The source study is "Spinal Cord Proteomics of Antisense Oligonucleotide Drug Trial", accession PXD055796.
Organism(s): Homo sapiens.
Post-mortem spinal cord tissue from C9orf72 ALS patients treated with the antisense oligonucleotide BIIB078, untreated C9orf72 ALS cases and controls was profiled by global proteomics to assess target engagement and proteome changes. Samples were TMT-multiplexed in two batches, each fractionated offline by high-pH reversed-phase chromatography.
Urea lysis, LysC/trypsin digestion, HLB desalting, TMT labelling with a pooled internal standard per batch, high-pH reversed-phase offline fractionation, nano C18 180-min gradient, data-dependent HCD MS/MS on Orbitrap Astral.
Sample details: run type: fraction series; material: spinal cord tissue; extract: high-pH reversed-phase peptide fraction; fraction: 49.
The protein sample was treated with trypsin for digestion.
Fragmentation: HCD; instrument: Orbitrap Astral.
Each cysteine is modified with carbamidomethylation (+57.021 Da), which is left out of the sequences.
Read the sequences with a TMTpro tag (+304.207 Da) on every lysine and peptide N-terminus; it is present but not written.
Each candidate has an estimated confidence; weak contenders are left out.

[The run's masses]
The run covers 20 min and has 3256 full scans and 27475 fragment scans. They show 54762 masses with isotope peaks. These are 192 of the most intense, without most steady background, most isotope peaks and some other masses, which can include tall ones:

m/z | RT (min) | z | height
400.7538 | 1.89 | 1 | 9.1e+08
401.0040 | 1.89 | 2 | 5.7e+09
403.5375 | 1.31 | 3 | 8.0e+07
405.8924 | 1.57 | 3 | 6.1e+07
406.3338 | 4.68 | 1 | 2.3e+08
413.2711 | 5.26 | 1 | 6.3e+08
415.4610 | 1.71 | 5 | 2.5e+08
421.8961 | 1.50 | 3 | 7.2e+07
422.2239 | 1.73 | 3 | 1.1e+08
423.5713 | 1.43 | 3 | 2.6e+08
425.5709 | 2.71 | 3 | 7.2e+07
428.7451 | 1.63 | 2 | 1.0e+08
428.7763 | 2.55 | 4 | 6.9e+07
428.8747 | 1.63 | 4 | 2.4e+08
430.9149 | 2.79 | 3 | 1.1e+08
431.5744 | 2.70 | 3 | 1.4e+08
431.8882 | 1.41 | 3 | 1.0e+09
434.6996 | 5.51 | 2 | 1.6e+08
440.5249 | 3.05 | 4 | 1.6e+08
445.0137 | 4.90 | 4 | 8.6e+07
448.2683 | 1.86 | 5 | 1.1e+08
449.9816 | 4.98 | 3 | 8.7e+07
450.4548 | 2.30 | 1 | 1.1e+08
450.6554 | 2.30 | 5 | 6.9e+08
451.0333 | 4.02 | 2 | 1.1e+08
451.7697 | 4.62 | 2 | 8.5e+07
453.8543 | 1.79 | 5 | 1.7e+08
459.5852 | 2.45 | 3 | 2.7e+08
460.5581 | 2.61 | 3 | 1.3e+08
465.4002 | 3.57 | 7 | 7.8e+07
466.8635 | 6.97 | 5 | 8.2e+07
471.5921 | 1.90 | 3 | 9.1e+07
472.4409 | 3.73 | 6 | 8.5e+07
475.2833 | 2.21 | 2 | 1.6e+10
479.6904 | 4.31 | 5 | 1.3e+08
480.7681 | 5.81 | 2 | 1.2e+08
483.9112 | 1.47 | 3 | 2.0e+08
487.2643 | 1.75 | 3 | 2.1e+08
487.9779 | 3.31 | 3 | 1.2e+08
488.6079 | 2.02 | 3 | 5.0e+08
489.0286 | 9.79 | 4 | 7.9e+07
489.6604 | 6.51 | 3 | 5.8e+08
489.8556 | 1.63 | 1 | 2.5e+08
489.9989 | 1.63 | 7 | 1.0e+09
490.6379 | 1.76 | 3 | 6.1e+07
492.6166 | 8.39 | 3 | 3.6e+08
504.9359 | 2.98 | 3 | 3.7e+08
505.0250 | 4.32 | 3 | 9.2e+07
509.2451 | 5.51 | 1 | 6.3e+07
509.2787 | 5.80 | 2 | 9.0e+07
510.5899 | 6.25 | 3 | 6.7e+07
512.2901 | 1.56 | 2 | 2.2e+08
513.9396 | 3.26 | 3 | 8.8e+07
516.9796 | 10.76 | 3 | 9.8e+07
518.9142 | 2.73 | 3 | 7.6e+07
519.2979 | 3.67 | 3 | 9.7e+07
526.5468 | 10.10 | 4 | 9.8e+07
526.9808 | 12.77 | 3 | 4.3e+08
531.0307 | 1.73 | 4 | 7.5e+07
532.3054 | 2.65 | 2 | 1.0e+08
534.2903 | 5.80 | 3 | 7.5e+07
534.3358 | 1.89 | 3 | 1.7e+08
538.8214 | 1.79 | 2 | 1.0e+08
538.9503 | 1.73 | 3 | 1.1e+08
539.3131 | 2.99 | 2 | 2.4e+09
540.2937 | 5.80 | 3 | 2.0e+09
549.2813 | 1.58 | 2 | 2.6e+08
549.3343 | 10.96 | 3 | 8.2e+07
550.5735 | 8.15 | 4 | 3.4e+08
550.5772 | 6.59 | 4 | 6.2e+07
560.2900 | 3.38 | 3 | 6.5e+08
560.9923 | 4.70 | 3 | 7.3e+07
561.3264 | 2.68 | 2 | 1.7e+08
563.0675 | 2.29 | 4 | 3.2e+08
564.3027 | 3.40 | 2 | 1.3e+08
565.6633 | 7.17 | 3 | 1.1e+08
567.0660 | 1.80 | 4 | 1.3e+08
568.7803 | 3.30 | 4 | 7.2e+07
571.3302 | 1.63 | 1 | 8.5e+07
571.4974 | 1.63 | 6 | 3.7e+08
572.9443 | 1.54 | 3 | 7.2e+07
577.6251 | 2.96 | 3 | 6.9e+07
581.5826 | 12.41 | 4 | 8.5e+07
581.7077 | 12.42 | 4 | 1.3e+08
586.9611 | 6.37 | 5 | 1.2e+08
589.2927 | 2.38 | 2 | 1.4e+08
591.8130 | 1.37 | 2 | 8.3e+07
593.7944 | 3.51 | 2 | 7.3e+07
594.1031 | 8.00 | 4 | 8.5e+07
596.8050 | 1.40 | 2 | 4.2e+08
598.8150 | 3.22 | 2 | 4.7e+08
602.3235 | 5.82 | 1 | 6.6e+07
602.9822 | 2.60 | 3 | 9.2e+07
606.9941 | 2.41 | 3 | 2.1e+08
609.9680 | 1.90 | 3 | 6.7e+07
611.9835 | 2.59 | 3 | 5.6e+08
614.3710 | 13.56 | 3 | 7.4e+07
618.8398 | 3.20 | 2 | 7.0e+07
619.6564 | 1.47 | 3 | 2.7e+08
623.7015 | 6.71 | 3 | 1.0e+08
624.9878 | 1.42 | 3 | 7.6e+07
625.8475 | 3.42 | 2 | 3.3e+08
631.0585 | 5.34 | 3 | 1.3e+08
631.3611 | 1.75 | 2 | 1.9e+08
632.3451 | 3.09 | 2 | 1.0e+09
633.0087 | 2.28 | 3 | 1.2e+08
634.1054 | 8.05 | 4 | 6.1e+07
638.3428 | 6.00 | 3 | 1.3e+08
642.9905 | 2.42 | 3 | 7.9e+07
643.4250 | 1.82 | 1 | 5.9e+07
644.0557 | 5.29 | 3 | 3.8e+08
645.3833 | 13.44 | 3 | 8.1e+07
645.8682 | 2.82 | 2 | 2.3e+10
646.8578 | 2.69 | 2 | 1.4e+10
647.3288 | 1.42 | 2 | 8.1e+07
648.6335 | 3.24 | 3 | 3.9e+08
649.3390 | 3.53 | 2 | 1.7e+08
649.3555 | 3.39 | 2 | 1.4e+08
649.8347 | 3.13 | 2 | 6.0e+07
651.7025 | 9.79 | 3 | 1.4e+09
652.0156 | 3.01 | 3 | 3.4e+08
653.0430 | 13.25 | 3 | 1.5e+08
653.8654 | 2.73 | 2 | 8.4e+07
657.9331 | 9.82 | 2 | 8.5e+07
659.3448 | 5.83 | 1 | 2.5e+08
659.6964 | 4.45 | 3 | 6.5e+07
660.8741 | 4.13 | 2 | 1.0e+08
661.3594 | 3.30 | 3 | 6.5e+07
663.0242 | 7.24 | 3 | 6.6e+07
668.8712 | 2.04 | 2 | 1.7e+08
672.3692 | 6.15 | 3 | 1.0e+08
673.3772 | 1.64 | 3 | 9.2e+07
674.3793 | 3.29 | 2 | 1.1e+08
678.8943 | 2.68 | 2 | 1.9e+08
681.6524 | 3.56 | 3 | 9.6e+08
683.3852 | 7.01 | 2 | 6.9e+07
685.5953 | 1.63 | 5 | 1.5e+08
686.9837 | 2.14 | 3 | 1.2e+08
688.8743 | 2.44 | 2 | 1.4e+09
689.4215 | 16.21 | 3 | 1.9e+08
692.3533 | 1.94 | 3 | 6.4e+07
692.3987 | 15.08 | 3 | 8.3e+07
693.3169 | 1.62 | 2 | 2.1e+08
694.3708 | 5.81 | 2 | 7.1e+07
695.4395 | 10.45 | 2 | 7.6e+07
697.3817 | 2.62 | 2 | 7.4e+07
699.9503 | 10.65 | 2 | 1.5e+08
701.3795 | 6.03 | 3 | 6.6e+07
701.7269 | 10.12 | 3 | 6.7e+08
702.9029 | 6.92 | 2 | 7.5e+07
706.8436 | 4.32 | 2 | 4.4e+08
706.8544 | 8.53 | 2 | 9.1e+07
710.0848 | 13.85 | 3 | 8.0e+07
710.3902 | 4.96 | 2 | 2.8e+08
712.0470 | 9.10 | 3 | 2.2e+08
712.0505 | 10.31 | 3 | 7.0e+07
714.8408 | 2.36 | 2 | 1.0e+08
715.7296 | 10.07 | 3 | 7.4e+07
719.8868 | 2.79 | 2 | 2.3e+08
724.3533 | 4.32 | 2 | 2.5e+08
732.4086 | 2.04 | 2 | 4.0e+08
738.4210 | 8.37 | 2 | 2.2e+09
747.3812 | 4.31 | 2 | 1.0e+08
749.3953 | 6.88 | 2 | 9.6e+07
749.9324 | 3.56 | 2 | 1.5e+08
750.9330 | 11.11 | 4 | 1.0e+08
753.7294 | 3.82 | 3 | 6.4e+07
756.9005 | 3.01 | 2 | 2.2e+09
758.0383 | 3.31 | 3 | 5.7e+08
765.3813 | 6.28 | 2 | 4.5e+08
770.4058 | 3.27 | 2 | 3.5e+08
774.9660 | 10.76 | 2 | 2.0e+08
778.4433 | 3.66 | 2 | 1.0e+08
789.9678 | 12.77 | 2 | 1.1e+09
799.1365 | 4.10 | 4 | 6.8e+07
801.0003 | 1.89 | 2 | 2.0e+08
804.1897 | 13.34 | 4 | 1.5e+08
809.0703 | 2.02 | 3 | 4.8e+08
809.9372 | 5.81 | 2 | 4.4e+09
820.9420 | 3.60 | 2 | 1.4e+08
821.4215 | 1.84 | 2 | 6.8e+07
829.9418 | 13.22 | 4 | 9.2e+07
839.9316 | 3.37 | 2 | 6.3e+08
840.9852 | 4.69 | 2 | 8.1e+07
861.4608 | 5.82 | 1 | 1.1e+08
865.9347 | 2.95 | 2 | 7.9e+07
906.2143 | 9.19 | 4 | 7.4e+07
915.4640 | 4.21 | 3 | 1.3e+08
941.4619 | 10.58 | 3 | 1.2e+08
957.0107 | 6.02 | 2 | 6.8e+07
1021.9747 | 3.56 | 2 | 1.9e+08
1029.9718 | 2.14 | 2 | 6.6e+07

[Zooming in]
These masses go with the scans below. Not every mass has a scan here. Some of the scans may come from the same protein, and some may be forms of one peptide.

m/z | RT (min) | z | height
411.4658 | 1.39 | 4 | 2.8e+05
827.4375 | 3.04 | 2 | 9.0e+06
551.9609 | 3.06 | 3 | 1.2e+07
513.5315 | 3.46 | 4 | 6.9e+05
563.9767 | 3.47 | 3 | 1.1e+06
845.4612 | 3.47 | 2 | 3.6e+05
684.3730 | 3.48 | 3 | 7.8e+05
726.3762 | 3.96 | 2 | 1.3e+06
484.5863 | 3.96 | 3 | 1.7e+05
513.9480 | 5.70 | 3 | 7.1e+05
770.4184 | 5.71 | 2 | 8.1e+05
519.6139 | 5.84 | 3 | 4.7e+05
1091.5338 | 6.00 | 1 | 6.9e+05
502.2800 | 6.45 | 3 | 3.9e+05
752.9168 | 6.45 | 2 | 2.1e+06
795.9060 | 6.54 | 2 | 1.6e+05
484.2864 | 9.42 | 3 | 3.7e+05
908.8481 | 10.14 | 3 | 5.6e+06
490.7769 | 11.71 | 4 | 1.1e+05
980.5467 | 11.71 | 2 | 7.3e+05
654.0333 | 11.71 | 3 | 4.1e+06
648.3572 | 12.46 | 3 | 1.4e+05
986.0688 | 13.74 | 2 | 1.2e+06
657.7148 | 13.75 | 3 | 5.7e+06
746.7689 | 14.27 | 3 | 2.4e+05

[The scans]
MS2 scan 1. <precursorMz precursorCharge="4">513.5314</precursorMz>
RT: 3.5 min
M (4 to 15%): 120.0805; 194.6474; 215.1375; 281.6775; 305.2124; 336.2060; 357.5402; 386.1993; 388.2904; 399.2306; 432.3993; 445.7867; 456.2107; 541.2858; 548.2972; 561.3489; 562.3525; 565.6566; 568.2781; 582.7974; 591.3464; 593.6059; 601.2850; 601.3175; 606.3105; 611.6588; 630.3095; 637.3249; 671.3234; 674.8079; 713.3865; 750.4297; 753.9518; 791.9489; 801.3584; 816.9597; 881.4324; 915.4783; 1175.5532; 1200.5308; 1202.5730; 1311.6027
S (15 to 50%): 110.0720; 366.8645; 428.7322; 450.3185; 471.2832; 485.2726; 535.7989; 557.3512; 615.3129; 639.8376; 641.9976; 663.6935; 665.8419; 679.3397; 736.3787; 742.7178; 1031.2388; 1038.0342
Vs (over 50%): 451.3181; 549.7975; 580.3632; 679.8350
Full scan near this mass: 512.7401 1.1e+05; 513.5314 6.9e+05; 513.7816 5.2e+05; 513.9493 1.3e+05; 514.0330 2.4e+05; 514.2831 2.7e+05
Ion assignments: 451.32 (y1+ +K), 580.36 (y2+ +E), 428.73 (b4++), 485.27 (b5++ +L), 549.80 (b6++ +E), 366.86 (b6+++), 615.31 (b7++ +M), 679.84 (b8++ +E), 736.38 (b9++ +L), 562.35 (y2-H2O+), 281.68 (y2-H2O++), 541.29 (b6-NH3++), 606.31 (b7-H2O++), 671.32 (b8-NH3++), 110.07 (imm H), 305.21 (cleaved tag)
What it could be:
* EREHLEMELEK: 99%
From: Kinectin (KTN1, Q86UP2)

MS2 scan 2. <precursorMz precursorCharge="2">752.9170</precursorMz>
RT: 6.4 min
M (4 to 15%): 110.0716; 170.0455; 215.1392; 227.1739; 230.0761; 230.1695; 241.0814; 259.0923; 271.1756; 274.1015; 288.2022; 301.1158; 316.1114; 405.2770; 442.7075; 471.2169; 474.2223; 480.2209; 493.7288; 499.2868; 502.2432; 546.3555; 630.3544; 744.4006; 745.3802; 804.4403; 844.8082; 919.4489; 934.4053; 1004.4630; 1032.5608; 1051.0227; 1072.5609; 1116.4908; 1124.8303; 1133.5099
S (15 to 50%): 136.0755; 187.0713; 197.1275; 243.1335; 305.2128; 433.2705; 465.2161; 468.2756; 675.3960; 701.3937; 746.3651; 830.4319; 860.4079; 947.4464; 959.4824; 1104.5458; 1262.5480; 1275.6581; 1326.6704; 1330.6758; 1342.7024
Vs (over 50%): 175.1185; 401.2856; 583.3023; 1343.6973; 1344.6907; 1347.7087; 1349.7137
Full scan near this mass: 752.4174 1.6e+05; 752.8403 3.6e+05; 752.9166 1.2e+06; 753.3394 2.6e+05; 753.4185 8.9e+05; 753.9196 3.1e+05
Ion assignments: 175.12 (y1+ +R), 288.20 (y2+ +L), 401.29 (y3+ +L), 630.35 (y5+ +ND), 701.39 (y6+ +A), 830.43 (y7+ +E), 959.48 (y8+ +E), 1072.56 (y9+ +L), 433.27 (b1+ +Q), 546.36 (b2+ +L), 675.40 (b3+ +E), 804.44 (b4+ +E), 1104.55 (b7+ +AND), 271.18 (y2-NH3+), 499.29 (y4-NH3+), 405.28 (a1+), 744.40 (p-NH3++), 301.12 (int. AND), 305.21 (cleaved tag)
What it could be:
* QLEEANDLLR: 99%
From: Rho-associated protein kinase 1 (ROCK1, Q13464)

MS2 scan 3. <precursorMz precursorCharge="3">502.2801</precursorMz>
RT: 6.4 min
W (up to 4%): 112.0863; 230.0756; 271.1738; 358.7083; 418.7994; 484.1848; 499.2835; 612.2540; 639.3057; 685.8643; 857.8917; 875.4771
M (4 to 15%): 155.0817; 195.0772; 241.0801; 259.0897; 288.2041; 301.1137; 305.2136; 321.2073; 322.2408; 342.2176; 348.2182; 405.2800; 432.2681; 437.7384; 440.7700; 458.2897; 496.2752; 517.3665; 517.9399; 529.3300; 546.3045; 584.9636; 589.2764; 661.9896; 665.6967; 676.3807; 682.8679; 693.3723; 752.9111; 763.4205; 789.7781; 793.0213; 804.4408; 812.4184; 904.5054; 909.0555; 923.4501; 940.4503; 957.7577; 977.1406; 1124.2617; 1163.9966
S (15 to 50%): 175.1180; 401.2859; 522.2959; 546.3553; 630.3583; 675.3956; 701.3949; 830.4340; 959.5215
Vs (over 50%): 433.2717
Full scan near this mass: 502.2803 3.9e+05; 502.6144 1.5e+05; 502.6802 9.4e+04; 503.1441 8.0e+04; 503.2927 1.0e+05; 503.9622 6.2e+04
The same neutral mass as scan 2, at another charge and at about the same time. The peaks in common include that scan's b3+, b4+, y1+, y2+, y3+, y5+, y6+ and y7+.
Ion assignments: 175.12 (y1+ +R), 288.20 (y2+ +L), 401.29 (y3+ +L), 630.36 (y5+ +ND), 701.39 (y6+ +A), 830.43 (y7+ +E), 433.27 (b1+ +Q), 546.36 (b2+ +L), 675.40 (b3+ +E), 804.44 (b4+ +E), 875.48 (b5+ +A), 271.17 (y2-NH3+), 499.28 (y4-NH3+), 812.42 (y7-H2O+), 529.33 (b2-NH3+), 405.28 (a1+), 496.28 (p-H2O+++), 752.91 (p++), 230.08 (int. ND), 241.08 (int. EE-H2O), 259.09 (int. EE), 301.11 (int. AND), 112.09 (imm R-NH3), 305.21 (cleaved tag)
What it could be:
* QLEEANDLLR: 99%
From: Rho-associated protein kinase 1 (ROCK1, Q13464)

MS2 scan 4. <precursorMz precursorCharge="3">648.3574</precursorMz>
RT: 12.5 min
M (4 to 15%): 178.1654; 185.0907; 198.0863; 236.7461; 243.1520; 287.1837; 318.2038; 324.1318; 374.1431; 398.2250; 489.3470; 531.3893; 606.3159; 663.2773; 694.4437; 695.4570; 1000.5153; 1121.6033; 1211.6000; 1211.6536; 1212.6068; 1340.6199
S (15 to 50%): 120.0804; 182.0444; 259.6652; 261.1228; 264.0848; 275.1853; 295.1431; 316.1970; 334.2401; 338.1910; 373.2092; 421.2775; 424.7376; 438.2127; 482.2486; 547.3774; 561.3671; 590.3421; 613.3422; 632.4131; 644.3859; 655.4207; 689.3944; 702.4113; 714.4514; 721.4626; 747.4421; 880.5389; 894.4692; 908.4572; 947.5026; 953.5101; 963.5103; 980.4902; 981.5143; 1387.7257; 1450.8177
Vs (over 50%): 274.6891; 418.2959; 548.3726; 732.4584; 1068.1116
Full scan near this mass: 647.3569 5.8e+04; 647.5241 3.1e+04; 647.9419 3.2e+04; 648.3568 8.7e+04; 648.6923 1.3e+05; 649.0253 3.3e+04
Ion assignments: 548.37 (y2+ +PK), 274.69 (y2++), 318.20 (y3++ +S), 732.46 (y4+ +P), 418.30 (b1+ +I), 894.47 (b5+), 981.51 (b6+ +S), 1211.60 (b8+ +VM), 714.45 (y4-H2O+), 963.51 (b6-H2O+), 953.51 (a6+), 120.08 (imm F), 1212.61 (b8+ M+1)
What it could be:
* IMN(-17.03)TFSVMPSPK: 40%
From: Tubulin beta-2B chain (TUBB2B, Q9BVA1) (or a close relative), if the peptide is right

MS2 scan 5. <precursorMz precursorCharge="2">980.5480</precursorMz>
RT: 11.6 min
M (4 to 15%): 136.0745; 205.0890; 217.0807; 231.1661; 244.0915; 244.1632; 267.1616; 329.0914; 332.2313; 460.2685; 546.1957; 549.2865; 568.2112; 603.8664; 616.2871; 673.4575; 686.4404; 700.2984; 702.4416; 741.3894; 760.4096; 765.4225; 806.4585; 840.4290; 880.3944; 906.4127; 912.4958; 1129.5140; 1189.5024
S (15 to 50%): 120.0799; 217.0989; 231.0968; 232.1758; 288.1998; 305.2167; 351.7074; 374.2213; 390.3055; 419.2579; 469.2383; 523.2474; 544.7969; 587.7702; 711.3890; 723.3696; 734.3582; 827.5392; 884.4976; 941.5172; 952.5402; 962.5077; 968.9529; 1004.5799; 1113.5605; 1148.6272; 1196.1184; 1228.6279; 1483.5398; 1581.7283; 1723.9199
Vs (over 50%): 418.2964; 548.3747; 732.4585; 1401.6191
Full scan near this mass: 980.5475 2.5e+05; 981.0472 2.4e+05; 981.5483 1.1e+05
Ion assignments: 548.37 (y2+ +PK), 732.46 (y4+ +PS), 418.30 (b1+ +I), 1228.63 (b8+), 390.31 (a1+), 120.08 (imm F), 305.22 (cleaved tag)
What it could be:
* IMNTFSVMPSPK: 90%
From: Tubulin beta-2B chain (TUBB2B, Q9BVA1) (or a close relative)

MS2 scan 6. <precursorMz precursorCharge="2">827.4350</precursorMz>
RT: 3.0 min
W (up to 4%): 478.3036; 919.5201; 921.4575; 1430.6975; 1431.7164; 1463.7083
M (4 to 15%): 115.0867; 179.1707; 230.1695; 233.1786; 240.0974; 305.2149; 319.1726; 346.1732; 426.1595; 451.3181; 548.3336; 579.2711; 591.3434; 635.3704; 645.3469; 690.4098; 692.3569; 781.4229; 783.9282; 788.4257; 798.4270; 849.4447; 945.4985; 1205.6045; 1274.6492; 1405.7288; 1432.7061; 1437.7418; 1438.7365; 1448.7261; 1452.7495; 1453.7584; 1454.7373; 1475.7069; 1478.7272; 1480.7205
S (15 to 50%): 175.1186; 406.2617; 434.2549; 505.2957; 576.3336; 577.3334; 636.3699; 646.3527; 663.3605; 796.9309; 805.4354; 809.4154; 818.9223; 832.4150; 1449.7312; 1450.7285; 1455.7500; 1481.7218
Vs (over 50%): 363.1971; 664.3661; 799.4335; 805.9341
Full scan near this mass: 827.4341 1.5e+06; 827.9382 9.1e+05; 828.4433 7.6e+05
Ion assignments: 175.12 (y1+ +R), 363.20 (y3+ +TS), 579.27 (y5+ +TD), 692.36 (y6+ +L), 849.44 (y7+ +R(+0.98)), 406.26 (b1+ +T), 591.34 (b4+ +GGA), 690.41 (b5+ +V), 805.44 (b6+ +D), 646.35 (b10++), 346.17 (y3-NH3+), 832.42 (y7-NH3+), 945.50 (b7-NH3+), 1274.65 (b10-NH3+), 818.92 (p-NH3++), 305.21 (cleaved tag)
What it could be:
* TGGAVDR(+0.98)LTDTSR: 90%
From: Tubulin polymerization-promoting protein family member 3 (TPPP3, Q9BW30)

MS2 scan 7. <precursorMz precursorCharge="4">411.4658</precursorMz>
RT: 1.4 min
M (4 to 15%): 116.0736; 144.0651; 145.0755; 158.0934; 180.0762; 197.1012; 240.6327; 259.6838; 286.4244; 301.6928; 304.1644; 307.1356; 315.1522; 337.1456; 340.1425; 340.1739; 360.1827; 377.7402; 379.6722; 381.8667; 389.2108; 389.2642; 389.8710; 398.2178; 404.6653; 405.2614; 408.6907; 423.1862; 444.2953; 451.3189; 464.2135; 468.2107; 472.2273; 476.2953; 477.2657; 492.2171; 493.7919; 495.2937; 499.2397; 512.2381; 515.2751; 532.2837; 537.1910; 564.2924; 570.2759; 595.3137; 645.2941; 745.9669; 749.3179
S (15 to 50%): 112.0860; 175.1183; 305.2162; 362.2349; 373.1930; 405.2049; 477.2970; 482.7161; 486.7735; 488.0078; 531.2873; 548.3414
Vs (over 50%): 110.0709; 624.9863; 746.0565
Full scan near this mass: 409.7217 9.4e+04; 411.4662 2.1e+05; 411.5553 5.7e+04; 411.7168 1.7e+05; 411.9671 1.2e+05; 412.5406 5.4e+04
Ion assignments: 175.12 (y1+ +R), 304.16 (y2+ +E), 405.20 (y3+ +T), 315.15 (y5++ +SH), 379.67 (y6++ +E), 423.19 (y7++ +S), 477.30 (b2+ +TA), 548.34 (b3+ +A), 158.09 (y1-NH3+), 482.72 (y8-H2O++), 110.07 (imm H), 112.09 (imm R-NH3)
What it could be:
* TAALHSESHTER: 99%
From: Liprin-beta-2 (PPFIBP2, Q8ND30)

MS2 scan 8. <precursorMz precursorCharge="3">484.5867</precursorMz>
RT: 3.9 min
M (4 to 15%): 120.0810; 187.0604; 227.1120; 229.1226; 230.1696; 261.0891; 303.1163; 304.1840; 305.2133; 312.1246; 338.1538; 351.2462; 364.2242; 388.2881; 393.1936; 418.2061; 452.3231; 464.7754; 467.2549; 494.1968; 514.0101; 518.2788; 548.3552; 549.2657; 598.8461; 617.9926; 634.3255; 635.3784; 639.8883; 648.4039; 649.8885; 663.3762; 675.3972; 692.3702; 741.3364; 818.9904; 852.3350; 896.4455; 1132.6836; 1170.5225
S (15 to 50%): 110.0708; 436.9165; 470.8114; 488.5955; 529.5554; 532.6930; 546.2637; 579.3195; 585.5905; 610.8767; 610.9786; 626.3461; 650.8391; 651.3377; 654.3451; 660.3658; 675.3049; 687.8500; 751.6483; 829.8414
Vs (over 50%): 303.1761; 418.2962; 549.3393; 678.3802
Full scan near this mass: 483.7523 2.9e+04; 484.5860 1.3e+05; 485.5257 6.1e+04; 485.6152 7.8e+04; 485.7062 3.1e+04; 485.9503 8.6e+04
Ion assignments: 303.18 (y2+ +QR), 418.21 (y3+ +D), 546.26 (y4+ +Q), 675.30 (y5+ +E), 338.15 (y5++), 418.30 (b1+ +L), 549.34 (b2+ +M), 678.38 (b3+ +E), 660.37 (b3-H2O+), 305.21 (cleaved tag)
What it could be:
* LMEVEQDQR: 99%
From: CaM kinase-like vesicle-associated protein (CAMKV, Q8NCB2)

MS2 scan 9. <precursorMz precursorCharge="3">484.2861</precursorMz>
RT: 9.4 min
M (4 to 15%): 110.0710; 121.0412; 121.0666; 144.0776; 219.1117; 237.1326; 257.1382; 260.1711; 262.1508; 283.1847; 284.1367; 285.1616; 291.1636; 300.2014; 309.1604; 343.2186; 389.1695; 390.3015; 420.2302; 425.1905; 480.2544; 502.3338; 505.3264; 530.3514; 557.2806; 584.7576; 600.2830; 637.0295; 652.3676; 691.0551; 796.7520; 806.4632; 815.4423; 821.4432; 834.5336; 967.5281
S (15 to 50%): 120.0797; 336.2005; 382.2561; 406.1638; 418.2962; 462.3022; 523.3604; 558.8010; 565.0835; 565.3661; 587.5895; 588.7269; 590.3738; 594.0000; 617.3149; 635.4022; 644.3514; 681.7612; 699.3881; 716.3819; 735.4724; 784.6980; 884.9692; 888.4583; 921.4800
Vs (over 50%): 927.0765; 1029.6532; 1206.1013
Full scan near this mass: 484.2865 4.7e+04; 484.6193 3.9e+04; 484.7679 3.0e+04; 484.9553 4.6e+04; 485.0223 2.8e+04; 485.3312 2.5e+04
Ion assignments: 262.15 (y2+ +SR), 480.25 (y4+ +FA), 617.31 (y5+ +H), 309.16 (y5++), 716.38 (y6+ +V), 815.44 (y7+ +V), 418.30 (b1+ +L), 565.37 (b2+ +F), 735.47 (b4+ +AV), 834.53 (b5+ +V), 600.28 (y5-NH3+), 390.30 (a1+), 336.20 (int. VVH), 110.07 (imm H), 120.08 (imm F)
What it could be:
* LFAVVHFASR: 99%
From: Large ribosomal subunit protein bL21m (MRPL21, Q7Z2W9)

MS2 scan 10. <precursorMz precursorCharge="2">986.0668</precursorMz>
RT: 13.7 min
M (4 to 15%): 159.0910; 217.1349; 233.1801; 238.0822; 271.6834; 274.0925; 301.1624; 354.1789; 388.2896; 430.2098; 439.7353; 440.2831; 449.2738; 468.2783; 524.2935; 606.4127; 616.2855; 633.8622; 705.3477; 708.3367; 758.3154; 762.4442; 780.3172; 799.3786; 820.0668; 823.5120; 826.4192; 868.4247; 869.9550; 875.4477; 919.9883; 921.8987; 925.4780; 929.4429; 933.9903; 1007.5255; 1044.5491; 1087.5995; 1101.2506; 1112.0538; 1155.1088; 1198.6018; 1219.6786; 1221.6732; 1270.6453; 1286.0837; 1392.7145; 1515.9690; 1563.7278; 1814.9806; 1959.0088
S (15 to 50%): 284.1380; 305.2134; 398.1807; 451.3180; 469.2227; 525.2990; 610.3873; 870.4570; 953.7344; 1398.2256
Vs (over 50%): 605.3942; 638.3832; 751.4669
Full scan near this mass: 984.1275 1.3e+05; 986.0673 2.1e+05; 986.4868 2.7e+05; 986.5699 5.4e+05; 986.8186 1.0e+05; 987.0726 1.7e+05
Ion assignments: 451.32 (y1+ +K), 605.39 (y3+ +PG), 468.28 (b1+ +Y), 525.30 (b2+ +G), 638.38 (b3+ +I), 751.47 (b4+ +I), 1219.68 (b8+), 440.28 (a1+), 610.39 (a3+), 284.14 (int. PW), 398.18 (int. PWN), 430.21 (int. NAFP), 469.22 (int. PWNA), 616.29 (int. PWNAF), 159.09 (imm W), 305.21 (cleaved tag)
What it could be:
* YGIIPWNAFPGK: 99%
From: Neuronal membrane glycoprotein M6-b (GPM6B, Q13491)

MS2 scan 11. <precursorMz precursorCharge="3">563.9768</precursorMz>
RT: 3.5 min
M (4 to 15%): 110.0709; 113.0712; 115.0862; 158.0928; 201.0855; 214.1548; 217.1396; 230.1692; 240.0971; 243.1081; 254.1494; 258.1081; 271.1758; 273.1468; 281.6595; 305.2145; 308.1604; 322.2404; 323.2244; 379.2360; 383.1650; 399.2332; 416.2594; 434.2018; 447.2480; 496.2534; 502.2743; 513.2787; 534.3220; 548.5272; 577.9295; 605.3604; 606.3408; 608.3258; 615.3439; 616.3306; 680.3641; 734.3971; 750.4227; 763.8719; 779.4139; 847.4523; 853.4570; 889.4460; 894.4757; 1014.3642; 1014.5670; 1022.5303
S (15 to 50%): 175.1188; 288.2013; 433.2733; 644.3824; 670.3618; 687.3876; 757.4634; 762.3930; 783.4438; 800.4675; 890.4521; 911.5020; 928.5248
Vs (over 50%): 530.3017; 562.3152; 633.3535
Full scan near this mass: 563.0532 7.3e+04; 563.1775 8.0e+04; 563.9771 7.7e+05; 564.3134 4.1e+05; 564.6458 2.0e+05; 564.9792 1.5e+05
Ion assignments: 175.12 (y1+ +R), 288.20 (y2+ +I), 416.26 (y3+ +Q), 530.30 (y4+ +N), 687.39 (y5+ +R(+0.98)), 800.47 (y6+ +L), 928.52 (y7+ +Q), 433.27 (b1+ +Q), 562.32 (b2+ +E), 633.35 (b3+ +A), 762.39 (b4+ +E), 890.45 (b5+ +Q), 158.09 (y1-NH3+), 271.18 (y2-NH3+), 399.23 (y3-NH3+), 513.28 (y4-NH3+), 670.36 (y5-NH3+), 783.44 (y6-NH3+), 911.50 (y7-NH3+), 615.34 (b3-H2O+), 616.33 (b3-NH3+), 534.32 (a2+), 605.36 (a3+), 734.40 (a4+), 201.09 (int. EA), 240.10 (int. EQ-H2O), 243.11 (int. NQ), 258.11 (int. EQ), 305.21 (cleaved tag)
What it could be:
* QEAEQLR(+0.98)NQIR: 90%
From: Guanine nucleotide-binding protein G(I)/G(S)/G(T) subunit beta-2 (GNB2, P62879)

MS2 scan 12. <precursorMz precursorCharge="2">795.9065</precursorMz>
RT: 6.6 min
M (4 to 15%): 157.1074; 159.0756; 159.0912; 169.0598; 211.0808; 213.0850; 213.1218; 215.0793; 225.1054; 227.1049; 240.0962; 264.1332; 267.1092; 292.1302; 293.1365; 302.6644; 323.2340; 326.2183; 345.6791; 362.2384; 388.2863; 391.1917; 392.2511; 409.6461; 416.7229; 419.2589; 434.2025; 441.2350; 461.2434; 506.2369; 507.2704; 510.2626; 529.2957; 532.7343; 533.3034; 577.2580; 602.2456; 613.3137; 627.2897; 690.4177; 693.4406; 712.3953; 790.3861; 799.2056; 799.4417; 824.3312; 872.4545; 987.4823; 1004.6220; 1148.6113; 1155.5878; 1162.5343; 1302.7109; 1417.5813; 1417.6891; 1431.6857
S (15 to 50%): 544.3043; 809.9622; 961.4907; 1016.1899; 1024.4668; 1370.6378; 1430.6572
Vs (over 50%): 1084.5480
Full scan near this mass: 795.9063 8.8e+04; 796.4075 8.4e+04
Ion assignments: 529.30 (y4+), 872.45 (y7+ +LET), 987.48 (y8+ +D), 1084.55 (y9+ +P), 392.25 (b1+ +S), 507.27 (b2+ +D), 961.49 (b6+), 157.11 (y1-H2O+), 613.31 (y5-NH3+), 441.24 (int. LETP), 159.09 (imm W)
What it could be:
* SDPDLETPWAR: 99%
From: GATOR2 complex protein WDR59 (WDR59, Q6PJI9)

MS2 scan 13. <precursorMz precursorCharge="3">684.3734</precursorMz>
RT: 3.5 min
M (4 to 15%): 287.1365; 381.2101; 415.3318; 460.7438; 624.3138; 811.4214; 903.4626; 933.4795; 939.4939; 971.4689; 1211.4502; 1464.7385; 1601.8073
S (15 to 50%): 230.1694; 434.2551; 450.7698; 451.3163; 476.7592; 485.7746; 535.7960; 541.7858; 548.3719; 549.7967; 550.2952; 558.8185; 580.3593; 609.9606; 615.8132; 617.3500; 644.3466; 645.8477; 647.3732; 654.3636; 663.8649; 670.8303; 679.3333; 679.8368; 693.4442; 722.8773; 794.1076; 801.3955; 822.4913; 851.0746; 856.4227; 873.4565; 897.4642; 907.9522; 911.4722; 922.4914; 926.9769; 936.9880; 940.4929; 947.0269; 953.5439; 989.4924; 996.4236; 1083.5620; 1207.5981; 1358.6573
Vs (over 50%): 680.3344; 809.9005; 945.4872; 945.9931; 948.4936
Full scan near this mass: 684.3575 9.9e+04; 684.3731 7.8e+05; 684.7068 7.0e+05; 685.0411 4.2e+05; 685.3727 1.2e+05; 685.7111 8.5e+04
Same neutral mass as scan 1, at another charge and at about the same time. Shared peaks include scan 1's b6++, b8++, y1+ and y2+.
Ion assignments: 451.32 (y1+ +K), 580.36 (y2+ +E), 693.44 (y3+ +L), 822.49 (y4+ +E), 953.54 (y5+ +M), 541.79 (y6++ +E), 434.26 (b1+ +E), 549.80 (b6++), 1358.66 (b8+ +ME), 679.84 (b8++), 722.88 (y9-NH3++), 476.76 (b5-NH3++), 670.83 (b8-H2O++), 550.30 (b6++ M+1), 680.33 (b8++ M+1)
What it could be:
* EREHLEMELEK: 99%
From: Kinectin (KTN1, Q86UP2)

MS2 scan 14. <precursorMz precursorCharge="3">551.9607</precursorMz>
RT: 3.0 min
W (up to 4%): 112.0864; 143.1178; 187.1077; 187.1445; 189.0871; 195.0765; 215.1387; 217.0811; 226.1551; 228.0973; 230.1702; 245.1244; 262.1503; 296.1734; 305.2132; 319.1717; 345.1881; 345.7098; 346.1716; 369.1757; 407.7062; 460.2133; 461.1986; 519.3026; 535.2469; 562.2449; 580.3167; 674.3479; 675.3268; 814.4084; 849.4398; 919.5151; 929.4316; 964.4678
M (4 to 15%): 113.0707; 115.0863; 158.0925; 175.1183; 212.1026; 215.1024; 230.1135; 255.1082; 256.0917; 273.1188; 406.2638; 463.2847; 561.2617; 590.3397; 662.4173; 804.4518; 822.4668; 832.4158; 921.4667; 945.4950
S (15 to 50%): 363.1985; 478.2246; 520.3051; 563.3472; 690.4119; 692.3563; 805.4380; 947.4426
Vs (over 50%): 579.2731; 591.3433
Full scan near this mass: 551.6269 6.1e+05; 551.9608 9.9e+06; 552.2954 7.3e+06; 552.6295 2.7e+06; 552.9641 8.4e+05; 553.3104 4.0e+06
Same neutral mass as scan 6, in a different charge state and at about the same time. The peaks in common include scan 6's b4+, b5+, b6+, y1+, y3+, y5+, y6+ and y7+.
Ion assignments: 175.12 (y1+ +R), 262.15 (y2+ +S), 363.20 (y3+ +T), 478.22 (y4+ +D), 579.27 (y5+ +T), 692.36 (y6+ +L), 849.44 (y7+ +R(+0.98)), 964.47 (y8+ +D), 406.26 (b1+ +T), 463.28 (b2+ +G), 520.31 (b3+ +G), 591.34 (b4+ +A), 690.41 (b5+ +V), 805.44 (b6+ +D), 158.09 (y1-NH3+), 245.12 (y2-NH3+), 345.19 (y3-H2O+), 346.17 (y3-NH3+), 460.21 (y4-H2O+), 461.20 (y4-NH3+), 561.26 (y5-H2O+), 562.24 (y5-NH3+), 674.35 (y6-H2O+), 675.33 (y6-NH3+), 832.42 (y7-NH3+), 947.44 (y8-NH3+), 945.50 (b7-NH3+), 580.32 (b9-NH3++), 563.35 (a4+), 662.42 (a5+), 187.11 (int. VD-CO), 187.14 (int. LT-CO), 189.09 (int. TS), 215.10 (int. VD), 215.14 (int. LT), 217.08 (int. TD), 273.12 (int. DR(+0.98)), 112.09 (imm R-NH3), 305.21 (cleaved tag)
What it could be:
* TGGAVDR(+0.98)LTDTSR: 90%
From: Tubulin polymerization-promoting protein family member 3 (TPPP3, Q9BW30)

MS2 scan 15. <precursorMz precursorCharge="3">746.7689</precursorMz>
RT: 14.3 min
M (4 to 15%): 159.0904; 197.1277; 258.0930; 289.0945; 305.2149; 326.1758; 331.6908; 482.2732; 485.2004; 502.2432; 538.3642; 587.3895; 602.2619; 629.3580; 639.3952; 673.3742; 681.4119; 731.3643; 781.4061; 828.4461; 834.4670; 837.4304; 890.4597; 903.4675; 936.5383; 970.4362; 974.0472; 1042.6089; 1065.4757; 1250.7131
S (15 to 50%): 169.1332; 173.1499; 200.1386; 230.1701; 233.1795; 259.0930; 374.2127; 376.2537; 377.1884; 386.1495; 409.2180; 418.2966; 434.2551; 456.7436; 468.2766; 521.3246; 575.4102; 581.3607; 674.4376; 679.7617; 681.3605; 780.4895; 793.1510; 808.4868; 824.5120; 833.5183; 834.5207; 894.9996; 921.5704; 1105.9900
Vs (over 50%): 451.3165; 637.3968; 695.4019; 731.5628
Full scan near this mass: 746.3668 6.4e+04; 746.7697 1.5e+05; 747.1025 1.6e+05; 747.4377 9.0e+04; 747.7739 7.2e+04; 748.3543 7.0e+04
Ion assignments: 451.32 (y1+ +K), 637.40 (y2+ +W), 833.52 (y4+ +PV), 468.28 (b1+ +Y), 581.36 (b2+ +L), 695.40 (b3+ +N), 808.49 (b4+ +I), 921.57 (b5+ +L), 780.49 (a4+), 386.15 (int. PCQ), 482.27 (int. VPVW), 159.09 (imm W), 305.21 (cleaved tag)
What it could be:
* YLNILPCQVPVWK: 99%
From: GATOR2 complex protein WDR59 (WDR59, Q6PJI9)

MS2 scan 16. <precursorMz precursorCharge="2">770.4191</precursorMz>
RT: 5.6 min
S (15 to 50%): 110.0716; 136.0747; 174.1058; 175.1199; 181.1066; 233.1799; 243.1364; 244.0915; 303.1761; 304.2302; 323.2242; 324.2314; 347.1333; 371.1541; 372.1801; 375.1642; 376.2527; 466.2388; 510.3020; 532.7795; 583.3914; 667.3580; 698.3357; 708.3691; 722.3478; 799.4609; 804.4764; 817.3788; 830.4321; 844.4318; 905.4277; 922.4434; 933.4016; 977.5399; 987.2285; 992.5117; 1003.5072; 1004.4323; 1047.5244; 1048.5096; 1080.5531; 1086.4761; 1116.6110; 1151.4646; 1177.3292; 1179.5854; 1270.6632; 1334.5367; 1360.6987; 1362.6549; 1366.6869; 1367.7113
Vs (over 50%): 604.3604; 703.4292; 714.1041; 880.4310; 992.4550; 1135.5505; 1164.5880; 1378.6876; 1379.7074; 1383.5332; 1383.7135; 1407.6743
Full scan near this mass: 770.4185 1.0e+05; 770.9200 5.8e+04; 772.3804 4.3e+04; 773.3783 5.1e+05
Ion assignments: 175.12 (y1+ +R), 303.18 (y2+ +Q), 466.24 (y3+ +Y), 708.37 (y5+ +LE), 1164.59 (y9+), 376.25 (b1+ +A), 604.36 (b3+ +VE), 703.43 (b4+ +V), 1047.52 (y8-H2O+), 1048.51 (y8-NH3+), 136.07 (imm Y)
What it could be:
* AVEVELEYQR: 99%
From: Disheveled-associated activator of morphogenesis 2 (DAAM2, Q86T65)

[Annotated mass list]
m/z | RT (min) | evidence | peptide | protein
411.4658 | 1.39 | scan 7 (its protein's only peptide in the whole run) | TAALHSESHTER | PPFIBP2 (rests on one peptide)
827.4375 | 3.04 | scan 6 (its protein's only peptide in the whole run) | TGGAVDR(+0.98)LTDTSR | TPPP3 (rests on one peptide)
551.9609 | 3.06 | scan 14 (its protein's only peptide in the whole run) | TGGAVDR(+0.98)LTDTSR | TPPP3 (rests on one peptide)
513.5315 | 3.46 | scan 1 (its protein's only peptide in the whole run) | EREHLEMELEK | KTN1 (rests on one peptide)
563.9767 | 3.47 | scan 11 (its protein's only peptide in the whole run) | QEAEQLR(+0.98)NQIR | GNB2 (rests on one peptide)
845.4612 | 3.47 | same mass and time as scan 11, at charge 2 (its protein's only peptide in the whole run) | QEAEQLR(+0.98)NQIR | GNB2 (rests on one peptide)
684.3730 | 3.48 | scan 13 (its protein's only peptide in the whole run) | EREHLEMELEK | KTN1 (rests on one peptide)
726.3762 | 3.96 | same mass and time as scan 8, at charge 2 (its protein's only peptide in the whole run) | LMEVEQDQR | CAMKV (rests on one peptide)
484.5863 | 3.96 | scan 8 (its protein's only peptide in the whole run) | LMEVEQDQR | CAMKV (rests on one peptide)
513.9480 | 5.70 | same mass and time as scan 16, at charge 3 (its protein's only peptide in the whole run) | AVEVELEYQR | DAAM2 (rests on one peptide)
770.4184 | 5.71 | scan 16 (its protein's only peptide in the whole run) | AVEVELEYQR | DAAM2 (rests on one peptide)
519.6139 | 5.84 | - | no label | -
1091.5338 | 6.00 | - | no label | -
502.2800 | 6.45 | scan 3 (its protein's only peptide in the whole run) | QLEEANDLLR | ROCK1 (rests on one peptide)
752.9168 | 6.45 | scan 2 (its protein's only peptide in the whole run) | QLEEANDLLR | ROCK1 (rests on one peptide)
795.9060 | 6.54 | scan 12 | SDPDLETPWAR | WDR59
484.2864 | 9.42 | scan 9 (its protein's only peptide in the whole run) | LFAVVHFASR | MRPL21 (rests on one peptide)
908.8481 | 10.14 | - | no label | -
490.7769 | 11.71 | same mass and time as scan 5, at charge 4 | IMNTFSVMPSPK | TUBB2B (or a close relative)
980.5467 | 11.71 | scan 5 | IMNTFSVMPSPK | TUBB2B (or a close relative)
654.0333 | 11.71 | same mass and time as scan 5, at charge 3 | IMNTFSVMPSPK | TUBB2B (or a close relative)
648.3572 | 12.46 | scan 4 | IMN(-17.03)TFSVMPSPK (only a guess) | TUBB2B (or a close relative), if the peptide is right
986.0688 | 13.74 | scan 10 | YGIIPWNAFPGK | GPM6B
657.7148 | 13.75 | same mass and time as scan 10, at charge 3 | YGIIPWNAFPGK | GPM6B
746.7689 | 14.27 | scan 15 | YLNILPCQVPVWK | WDR59

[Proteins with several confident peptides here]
- Scans 12 and 15: 2 peptides of GATOR2 complex protein WDR59 (WDR59, Q6PJI9). These scans cover residues 227-239 and 711-721 of its 974 residues.